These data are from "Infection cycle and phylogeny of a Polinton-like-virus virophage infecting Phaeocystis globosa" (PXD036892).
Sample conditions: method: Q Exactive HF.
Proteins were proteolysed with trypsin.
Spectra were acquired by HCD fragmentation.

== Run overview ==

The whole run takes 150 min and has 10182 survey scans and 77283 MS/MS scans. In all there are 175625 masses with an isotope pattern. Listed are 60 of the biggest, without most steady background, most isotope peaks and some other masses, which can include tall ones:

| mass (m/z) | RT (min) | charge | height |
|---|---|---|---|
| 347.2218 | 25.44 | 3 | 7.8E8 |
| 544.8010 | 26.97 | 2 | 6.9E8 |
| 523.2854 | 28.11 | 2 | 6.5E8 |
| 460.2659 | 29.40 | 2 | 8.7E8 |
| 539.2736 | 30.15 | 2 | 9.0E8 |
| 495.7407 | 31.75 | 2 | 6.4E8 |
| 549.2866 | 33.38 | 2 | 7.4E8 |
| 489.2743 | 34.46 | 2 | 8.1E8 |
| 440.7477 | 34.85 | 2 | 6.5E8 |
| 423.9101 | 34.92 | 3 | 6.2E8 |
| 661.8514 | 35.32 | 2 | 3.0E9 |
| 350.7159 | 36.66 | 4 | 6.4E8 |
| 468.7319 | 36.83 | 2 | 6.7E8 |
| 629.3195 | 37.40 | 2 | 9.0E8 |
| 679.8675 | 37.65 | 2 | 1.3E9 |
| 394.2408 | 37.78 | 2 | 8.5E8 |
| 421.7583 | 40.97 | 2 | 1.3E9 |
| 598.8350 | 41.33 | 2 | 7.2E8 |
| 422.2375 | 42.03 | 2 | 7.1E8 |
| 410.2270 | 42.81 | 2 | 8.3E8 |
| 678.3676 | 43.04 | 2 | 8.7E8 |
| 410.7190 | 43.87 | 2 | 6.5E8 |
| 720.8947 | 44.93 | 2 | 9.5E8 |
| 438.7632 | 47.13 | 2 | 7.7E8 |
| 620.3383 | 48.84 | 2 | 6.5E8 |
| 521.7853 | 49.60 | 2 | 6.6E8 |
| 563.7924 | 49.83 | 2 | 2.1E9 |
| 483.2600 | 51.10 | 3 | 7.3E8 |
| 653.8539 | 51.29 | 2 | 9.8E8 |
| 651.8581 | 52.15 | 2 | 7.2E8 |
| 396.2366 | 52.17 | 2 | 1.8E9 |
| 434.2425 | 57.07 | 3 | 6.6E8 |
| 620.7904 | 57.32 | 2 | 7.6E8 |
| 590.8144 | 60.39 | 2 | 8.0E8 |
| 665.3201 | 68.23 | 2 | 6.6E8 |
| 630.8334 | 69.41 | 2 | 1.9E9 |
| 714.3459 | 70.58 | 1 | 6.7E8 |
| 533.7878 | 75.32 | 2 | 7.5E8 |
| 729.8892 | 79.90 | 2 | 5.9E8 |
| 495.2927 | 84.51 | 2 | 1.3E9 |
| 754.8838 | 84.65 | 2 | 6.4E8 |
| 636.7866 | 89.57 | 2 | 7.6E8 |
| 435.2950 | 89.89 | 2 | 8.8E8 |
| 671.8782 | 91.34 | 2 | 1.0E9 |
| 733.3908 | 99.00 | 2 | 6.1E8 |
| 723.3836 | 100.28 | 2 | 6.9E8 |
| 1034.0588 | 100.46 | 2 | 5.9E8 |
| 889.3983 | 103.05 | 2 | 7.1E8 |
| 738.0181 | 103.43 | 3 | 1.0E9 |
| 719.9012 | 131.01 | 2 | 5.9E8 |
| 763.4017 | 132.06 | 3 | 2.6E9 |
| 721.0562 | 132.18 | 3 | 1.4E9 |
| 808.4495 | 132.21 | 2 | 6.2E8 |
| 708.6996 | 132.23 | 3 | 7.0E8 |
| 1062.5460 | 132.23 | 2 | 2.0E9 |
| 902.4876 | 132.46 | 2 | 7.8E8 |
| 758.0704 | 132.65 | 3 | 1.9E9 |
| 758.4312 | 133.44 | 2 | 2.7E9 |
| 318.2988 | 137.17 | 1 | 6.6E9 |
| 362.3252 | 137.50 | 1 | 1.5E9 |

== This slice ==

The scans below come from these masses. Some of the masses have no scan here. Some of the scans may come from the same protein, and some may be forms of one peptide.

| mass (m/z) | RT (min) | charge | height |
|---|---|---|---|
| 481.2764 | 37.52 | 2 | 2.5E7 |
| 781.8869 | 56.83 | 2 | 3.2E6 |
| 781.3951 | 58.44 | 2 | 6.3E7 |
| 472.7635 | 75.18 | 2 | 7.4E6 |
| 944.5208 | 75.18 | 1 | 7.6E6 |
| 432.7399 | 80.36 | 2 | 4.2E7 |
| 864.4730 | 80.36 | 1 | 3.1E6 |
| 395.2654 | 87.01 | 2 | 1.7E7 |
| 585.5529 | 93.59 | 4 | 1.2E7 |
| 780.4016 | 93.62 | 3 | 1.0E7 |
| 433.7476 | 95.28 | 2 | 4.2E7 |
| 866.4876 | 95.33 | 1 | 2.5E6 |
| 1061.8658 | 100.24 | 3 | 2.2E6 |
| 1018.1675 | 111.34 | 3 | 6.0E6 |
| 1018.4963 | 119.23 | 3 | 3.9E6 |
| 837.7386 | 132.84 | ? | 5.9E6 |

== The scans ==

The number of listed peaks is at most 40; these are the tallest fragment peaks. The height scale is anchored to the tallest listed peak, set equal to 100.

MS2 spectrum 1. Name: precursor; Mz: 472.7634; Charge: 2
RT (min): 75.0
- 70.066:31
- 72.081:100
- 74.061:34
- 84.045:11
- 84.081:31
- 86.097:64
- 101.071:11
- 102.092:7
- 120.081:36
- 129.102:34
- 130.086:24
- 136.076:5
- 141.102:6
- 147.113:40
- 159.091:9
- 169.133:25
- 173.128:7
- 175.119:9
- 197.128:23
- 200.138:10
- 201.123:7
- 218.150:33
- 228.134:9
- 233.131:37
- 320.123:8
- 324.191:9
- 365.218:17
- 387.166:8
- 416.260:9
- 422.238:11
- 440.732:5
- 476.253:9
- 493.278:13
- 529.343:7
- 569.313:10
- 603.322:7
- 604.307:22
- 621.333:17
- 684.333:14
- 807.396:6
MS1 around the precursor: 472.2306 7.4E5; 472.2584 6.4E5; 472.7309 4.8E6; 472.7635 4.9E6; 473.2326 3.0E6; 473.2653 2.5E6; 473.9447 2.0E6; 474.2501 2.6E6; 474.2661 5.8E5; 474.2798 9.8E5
Assignments: imm(V) at 72.081; imm(L/I) at 86.097; y1 at 147.113; imm(F) at 120.081; y1-18 at 129.102; y2 at 218.150; imm(K-17) at 84.081; y1-17 at 130.086; a2 at 197.128; y5-17 at 604.307; y5 at 621.333; y3 at 365.218; y4 at 493.278; a1 at 84.045; imm(Q) at 101.071; y2-18 at 200.138; y4-17 at 476.253; int(VQ) at 228.134; b3 at 324.191; y2-17 at 201.123
Leading candidate: [-17.0265]-QLVQQFAK [0.99]

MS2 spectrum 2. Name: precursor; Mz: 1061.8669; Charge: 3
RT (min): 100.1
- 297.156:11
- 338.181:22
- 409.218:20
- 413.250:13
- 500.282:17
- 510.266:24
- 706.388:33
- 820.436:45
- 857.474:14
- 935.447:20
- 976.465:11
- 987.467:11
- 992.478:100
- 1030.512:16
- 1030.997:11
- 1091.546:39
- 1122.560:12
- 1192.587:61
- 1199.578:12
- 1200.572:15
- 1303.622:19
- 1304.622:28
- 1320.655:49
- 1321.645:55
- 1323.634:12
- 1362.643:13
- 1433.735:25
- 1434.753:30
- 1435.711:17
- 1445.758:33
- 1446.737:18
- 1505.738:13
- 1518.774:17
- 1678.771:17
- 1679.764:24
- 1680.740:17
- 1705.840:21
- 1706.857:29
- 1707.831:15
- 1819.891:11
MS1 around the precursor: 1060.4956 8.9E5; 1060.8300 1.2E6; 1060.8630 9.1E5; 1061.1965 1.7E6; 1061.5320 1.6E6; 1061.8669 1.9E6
Assignments: y9 at 992.478; y11 at 1192.587; y12 at 1320.655; y7 at 820.436; y10 at 1091.546; y6 at 706.388; y17 isotope at 1706.857; y12-17 isotope at 1304.622; y13 at 1433.735; y4 at 510.266; y2 at 338.181; y17 at 1705.840; y8 at 935.447; y3 at 409.218; y12-17 at 1303.622; b5 at 500.282; b12 isotope at 1200.572; b4 at 413.250; b13 at 1362.643; b12 at 1199.578; int(PAQ) at 297.156
Leading candidate: KNGISPAQNM[+15.9949]AAYLGGSAIQTVGDNPVTAYR isolated at M+3 [0.90]; alternatively KNGISP[+15.9949]AQNMAAYLGGSAIQTVGDNPVTAYR isolated at M+3 [0.05]
The peaks do not settle the modification site.

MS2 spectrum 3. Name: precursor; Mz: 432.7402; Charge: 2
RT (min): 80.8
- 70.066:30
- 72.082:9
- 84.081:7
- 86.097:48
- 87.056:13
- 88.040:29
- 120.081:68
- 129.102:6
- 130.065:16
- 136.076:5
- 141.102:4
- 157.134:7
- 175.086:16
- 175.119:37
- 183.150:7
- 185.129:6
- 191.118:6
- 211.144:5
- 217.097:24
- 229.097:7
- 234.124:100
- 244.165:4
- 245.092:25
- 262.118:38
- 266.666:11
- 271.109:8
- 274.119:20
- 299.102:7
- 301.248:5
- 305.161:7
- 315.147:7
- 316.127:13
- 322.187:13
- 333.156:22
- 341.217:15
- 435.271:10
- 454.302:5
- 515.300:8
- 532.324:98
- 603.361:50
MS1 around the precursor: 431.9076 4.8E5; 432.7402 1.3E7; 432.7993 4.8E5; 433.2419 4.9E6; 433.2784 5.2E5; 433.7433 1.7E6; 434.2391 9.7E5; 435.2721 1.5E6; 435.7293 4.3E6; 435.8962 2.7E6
Assignments: a2 at 234.124; y4 at 532.324; imm(F) at 120.081; y5 at 603.361; imm(L/I) at 86.097; b2 at 262.118; y1 at 175.119; imm(P) at 70.066; b2-17 at 245.092; b3 at 333.156; b3-17 at 316.127; a1 at 87.056; y2 at 322.187; y4^2+ at 266.666; y3 at 435.271; y4-17 at 515.300; b3-18 at 315.147; int(PL-28) at 183.150; a3 at 305.161; int(PL) at 211.144
Leading candidate: NFAPLFR [0.99]

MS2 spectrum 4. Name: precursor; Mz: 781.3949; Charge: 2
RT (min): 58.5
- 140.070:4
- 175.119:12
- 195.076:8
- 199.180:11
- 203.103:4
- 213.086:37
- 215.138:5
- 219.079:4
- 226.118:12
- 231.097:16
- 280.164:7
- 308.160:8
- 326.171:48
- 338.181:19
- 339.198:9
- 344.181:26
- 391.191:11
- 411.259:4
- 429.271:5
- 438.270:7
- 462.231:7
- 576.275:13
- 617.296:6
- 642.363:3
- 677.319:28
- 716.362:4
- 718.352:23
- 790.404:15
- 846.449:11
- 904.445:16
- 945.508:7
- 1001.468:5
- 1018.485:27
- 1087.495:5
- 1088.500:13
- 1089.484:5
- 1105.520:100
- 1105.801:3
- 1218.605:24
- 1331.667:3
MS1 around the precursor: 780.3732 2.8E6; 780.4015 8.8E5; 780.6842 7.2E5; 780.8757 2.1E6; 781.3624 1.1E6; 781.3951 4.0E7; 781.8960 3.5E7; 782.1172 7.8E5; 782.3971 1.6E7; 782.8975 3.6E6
Assignments: y10 at 1105.520; b3-18 at 326.171; b2-18 at 213.086; y6 at 677.319; y9 at 1018.485; b3 at 344.181; y11 at 1218.605; y8 at 904.445; b2 at 231.097; y7 at 790.404; y5 at 576.275; y10-17 at 1088.500; y1 at 175.119; y3 at 391.191; y4 at 462.231; int(TL) at 215.138; y9-17 at 1001.468; a2 at 203.103
Leading candidate: ETLISNNLTNASER [0.99]

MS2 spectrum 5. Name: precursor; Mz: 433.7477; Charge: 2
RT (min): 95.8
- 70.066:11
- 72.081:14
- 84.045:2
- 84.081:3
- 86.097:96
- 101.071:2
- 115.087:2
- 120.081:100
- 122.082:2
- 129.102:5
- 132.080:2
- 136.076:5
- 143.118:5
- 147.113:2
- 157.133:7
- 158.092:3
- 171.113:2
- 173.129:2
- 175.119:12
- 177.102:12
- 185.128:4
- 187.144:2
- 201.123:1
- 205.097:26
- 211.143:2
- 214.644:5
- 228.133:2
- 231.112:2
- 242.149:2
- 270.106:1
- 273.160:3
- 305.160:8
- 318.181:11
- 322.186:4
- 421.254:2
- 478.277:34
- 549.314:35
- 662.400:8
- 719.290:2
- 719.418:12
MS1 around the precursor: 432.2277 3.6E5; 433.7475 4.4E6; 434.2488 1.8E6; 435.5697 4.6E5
Assignments: imm(F) at 120.081; imm(L/I) at 86.097; y5 at 549.314; y4 at 478.277; b2 at 205.097; imm(V) at 72.081; y7 at 719.418; y1 at 175.119; a2 at 177.102; b3 at 318.181; y6 at 662.400; y2-17 at 305.160; int(LA-28) at 157.133; int(GL-28) at 143.118; y2 at 322.186; int(LA) at 185.128; y1-17 at 158.092; int(GL) at 171.113; y3 at 421.254; int(GLA) at 242.149; int(AGV) at 228.133
Leading candidate: FGLAGVFR [0.99]

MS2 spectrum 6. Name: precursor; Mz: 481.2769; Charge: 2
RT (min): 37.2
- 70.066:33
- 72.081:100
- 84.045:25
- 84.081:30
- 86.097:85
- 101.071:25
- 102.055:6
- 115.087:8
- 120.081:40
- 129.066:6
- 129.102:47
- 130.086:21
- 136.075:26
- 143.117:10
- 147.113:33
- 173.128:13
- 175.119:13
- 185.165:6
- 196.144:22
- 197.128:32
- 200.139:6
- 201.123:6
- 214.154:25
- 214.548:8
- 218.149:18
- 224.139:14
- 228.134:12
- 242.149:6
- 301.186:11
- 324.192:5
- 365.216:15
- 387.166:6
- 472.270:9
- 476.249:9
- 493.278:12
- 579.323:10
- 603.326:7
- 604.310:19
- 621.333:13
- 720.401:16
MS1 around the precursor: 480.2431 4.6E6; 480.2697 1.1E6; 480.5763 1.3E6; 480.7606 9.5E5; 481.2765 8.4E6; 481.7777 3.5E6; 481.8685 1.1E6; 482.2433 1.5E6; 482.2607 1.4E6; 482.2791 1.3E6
Compared with scan 1, this peptide measures about 17.03 Da heavier. Recurring here: that scan's y1, y2, y3, y4 and y5.
Assignments: imm(V) at 72.081; imm(L/I) at 86.097; y1-18 at 129.102; imm(F) at 120.081; y1 at 147.113; imm(K-17) at 84.081; a2 at 214.154; a1 at 101.071; imm(Q-17) at 84.045; y1-17 at 130.086; y5-17 at 604.310; y2 at 218.149; y6 at 720.401; y3 at 365.216; b2-18 at 224.139; y5 at 621.333; int(VQ) at 228.134; y4 at 493.278; b5-18 at 579.323; y4-17 at 476.249; prec-18^2+ at 472.270; b2 at 242.149; y2-17 at 201.123; y2-18 at 200.139; b3-17 at 324.192
Leading candidate: QLVQQFAK [0.99]

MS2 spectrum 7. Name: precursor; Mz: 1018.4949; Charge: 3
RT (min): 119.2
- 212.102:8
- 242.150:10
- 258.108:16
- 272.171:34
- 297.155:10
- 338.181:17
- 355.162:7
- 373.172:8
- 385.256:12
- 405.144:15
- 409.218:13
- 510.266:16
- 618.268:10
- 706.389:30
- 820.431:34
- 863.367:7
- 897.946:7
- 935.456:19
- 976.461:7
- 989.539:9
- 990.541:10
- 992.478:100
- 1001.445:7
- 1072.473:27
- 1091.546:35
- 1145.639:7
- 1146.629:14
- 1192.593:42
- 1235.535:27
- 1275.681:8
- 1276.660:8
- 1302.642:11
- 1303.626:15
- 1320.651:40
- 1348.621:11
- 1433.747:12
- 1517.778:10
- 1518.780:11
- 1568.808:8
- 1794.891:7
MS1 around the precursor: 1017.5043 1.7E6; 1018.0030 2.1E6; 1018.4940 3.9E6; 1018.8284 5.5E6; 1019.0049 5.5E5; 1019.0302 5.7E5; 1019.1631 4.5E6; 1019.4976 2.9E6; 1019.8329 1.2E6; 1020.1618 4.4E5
Assignments: y9 at 992.478; y11 at 1192.593; y12 at 1320.651; y10 at 1091.546; y7 at 820.431; y6 at 706.389; b11 at 1072.473; b12 at 1235.535; y8 at 935.456; y2 at 338.181; y4 at 510.266; y12-17 at 1303.626; y3 at 409.218; y13 at 1433.747; b13 at 1348.621; y12-18 at 1302.642; int(PAQ) at 297.155; int(IQ) at 242.150; int(NP) at 212.102; b4 at 373.172; b4-18 at 355.162
Leading candidate: N[+0.9840]GISPAQNM[+15.9949]AAYLGGSAIQTVGDNPVTAYR [0.85]; alternatively N[+0.9840]GISP[+15.9949]AQNMAAYLGGSAIQTVGDNPVTAYR [0.05]
The peaks do not settle the modification site.

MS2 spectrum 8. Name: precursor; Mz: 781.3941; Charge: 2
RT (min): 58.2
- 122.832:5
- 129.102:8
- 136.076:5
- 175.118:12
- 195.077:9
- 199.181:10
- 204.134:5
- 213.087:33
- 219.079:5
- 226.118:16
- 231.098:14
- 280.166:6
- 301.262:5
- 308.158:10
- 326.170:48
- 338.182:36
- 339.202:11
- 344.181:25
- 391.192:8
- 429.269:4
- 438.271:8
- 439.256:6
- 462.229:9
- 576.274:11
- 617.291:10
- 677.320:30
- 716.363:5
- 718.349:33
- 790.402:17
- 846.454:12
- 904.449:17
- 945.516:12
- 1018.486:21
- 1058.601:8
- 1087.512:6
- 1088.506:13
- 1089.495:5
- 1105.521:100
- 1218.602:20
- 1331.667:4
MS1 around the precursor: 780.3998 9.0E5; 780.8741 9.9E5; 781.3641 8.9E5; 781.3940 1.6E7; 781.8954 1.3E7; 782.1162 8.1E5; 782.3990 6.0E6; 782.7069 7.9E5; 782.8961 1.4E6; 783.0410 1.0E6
Same precursor as scan 4 and at about the same time. The peaks in common include scan 4's y4, y5, y6, y7, y8, y9, y10 and y11.
Assignments: y10 at 1105.521; b3-18 at 326.170; b2-18 at 213.087; y6 at 677.320; b3 at 344.181; y9 at 1018.486; y11 at 1218.602; y7 at 790.402; y8 at 904.449; b2 at 231.098; y1 at 175.118; y5 at 576.274; y4 at 462.229; y3 at 391.192; b4-18 at 439.256; y10-18 at 1087.512
Leading candidate: ETLISNNLTNASER [0.99]

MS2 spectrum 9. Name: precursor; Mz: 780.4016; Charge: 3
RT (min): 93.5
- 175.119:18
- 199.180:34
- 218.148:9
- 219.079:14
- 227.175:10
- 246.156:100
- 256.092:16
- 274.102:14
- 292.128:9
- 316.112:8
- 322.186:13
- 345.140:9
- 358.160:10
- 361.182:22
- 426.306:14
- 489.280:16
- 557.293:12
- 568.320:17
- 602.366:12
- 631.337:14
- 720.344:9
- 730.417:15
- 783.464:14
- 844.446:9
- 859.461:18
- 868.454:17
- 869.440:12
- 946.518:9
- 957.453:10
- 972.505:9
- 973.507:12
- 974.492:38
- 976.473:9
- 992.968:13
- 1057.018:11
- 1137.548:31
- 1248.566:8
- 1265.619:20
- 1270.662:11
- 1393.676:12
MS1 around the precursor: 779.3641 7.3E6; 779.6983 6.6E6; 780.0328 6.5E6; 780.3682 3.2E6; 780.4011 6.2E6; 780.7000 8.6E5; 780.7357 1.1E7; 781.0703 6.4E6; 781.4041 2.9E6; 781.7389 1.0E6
Assignments: y2 at 246.156; y8 at 974.492; a2 at 199.180; y9 at 1137.548; y3 at 361.182; y10 at 1265.619; y7 at 859.461; y1 at 175.119; y4 at 489.280; y6 at 730.417; b7 at 783.464; b4 at 426.306; y16^2+ at 992.968; y11 at 1393.676; y5 at 602.366; y17^2+ at 1057.018; int(DEL) at 358.160; b2 at 227.175; y15^2+ at 957.453; b8 at 946.518; int(YQ) at 292.128; int(ADE) at 316.112; y10-17 at 1248.566
Leading candidate: LLKADELYQQYDEQLKDAR [0.99]

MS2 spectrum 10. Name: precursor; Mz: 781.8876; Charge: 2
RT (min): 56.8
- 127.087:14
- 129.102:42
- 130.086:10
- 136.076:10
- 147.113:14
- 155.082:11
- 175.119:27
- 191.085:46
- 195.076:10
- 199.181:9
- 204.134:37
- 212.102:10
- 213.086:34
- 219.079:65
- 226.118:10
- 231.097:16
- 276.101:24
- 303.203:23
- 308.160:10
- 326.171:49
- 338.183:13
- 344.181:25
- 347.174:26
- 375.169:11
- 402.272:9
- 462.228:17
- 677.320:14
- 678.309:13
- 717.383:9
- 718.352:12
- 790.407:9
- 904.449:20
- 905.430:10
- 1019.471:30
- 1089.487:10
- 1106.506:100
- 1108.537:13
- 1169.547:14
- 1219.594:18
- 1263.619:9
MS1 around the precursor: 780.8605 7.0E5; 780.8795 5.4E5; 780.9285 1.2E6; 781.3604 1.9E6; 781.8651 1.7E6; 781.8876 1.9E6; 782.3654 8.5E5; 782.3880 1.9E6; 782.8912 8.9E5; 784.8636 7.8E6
Assignments: y10 at 1106.506; b3-18 at 326.171; b2-18 at 213.086; y9 at 1019.471; y1 at 175.119; b3 at 344.181; y8 at 904.449; y11 at 1219.594; y4 at 462.228; b2 at 231.097; y6 at 677.320; y10-17 at 1089.487; y7 at 790.407
Leading candidate: ETLISN[+0.9840]NLTNASER [0.50]; alternatively ETLISNN[+0.9840]LTNASER [0.50]
The peaks do not settle the modification site.

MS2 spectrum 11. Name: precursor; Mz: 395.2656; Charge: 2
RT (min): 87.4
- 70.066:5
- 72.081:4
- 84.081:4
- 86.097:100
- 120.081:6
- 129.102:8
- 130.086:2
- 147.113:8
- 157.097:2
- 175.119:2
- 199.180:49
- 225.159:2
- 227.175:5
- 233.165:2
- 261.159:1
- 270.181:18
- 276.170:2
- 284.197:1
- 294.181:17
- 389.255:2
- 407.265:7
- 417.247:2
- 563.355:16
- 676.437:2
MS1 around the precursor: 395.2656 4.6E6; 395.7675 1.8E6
Assignments: imm(L/I) at 86.097; a2 at 199.180; int(IGV) at 270.181; y2 at 294.181; y5 at 563.355; y1 at 147.113; y1-18 at 129.102; y3 at 407.265; imm(F) at 120.081; b2 at 227.175; imm(K-17) at 84.081; imm(V) at 72.081; y2-18 at 276.170; y1-17 at 130.086; int(LF-28) at 233.165; int(GVLF) at 417.247; y6 at 676.437; int(GV) at 157.097; y3-18 at 389.255; int(LF) at 261.159; b3 at 284.197
Leading candidate: LIGVLFK [0.99]

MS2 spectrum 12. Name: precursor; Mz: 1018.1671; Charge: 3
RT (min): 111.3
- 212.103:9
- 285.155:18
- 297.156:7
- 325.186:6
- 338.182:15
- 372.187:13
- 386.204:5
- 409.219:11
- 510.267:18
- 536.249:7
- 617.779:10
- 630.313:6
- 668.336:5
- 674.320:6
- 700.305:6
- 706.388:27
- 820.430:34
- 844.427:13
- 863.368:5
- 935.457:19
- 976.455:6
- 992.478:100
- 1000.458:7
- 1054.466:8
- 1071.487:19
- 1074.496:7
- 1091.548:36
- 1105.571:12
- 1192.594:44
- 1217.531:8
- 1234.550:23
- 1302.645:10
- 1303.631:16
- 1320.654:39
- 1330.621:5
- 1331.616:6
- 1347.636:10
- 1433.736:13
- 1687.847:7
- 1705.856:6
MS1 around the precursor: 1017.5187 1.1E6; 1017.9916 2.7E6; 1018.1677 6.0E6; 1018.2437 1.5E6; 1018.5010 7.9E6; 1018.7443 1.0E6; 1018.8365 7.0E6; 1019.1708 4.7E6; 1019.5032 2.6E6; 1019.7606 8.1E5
Relative to scan 7, the neutral mass is about 0.98 Da lighter. Shared peaks include that scan's y6, y7, y8, y9, y10, y11, y12 and y13. Shifted by that mass: scan 7's b4 to 372.187, b11 to 1071.487, b12 to 1234.550, b13 to 1347.636.
Assignments: y9 at 992.478; y11 at 1192.594; y12 at 1320.654; y10 at 1091.548; y7 at 820.430; y6 at 706.388; b12 at 1234.550; y8 at 935.457; b11 at 1071.487; b3 at 285.155; y4 at 510.267; y12-17 at 1303.631; y2 at 338.182; b4 at 372.187; y13 at 1433.736; y17-18^2+ at 844.427; y3 at 409.219; b13 at 1347.636; y12-18 at 1302.645; int(NP) at 212.103; b12-17 at 1217.531; b11-17 at 1054.466; y17-18 at 1687.847; int(PAQ) at 297.156; b10 at 1000.458; y17 at 1705.856; b7 at 668.336; int(QTVG) at 386.204
Leading candidate: NGISPAQNM[+15.9949]AAYLGGSAIQTVGDNPVTAYR [0.99]

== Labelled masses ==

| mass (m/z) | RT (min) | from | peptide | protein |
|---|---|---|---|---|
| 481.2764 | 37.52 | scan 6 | QLVQQFAK | Uncharacterized protein (A0A7S0EL28) |
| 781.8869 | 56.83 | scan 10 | ETLISN[+0.9840]NLTNASER (site uncertain) | atpG |
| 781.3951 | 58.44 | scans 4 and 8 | ETLISNNLTNASER | atpG |
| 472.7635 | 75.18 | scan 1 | [-17.0265]-QLVQQFAK | Uncharacterized protein (A0A7S0EL28) |
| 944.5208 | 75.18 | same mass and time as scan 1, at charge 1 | [-17.0265]-QLVQQFAK | Uncharacterized protein (A0A7S0EL28) |
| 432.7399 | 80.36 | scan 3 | NFAPLFR | Uncharacterized protein (A0A7S0EL28) |
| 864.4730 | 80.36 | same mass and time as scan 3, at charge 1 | NFAPLFR | Uncharacterized protein (A0A7S0EL28) |
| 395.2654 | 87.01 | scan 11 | LIGVLFK | Uncharacterized protein (A0A7S0EL28) |
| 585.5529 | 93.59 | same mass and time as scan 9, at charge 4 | LLKADELYQQYDEQLKDAR | atpG |
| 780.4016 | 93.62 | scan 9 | LLKADELYQQYDEQLKDAR | atpG |
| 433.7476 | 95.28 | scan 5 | FGLAGVFR | Uncharacterized protein (A0A7S0EL28) |
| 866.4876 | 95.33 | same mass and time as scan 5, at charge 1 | FGLAGVFR | Uncharacterized protein (A0A7S0EL28) |
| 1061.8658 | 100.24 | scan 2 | KNGISPAQNM[+15.9949]AAYLGGSAIQTVGDNPVTAYR isolated at M+3 (site uncertain) | Uncharacterized protein (A0A7S0EL28) |
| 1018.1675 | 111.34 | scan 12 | NGISPAQNM[+15.9949]AAYLGGSAIQTVGDNPVTAYR | Uncharacterized protein (A0A7S0EL28) |
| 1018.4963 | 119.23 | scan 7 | N[+0.9840]GISPAQNM[+15.9949]AAYLGGSAIQTVGDNPVTAYR (site uncertain) | Uncharacterized protein (A0A7S0EL28) |
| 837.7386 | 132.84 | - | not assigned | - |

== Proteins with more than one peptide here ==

- Scans 1, 2, 3, 5, 6, 7, 11 and 12: 6 peptides of Uncharacterized protein (PANT1444_LOCUS8833, A0A7S0EL28, Phaeocystis antarctica). These scans cover residues 29-67, 103-109, 181-187 and 281-288 of its 302 residues.
- Scans 4, 8, 9 and 10: 2 peptides of ATP synthase subunit b', chloroplastic (atpG, R9ZS95, Phaeocystis globosa). These scans cover residues 58-90 of its 163 residues.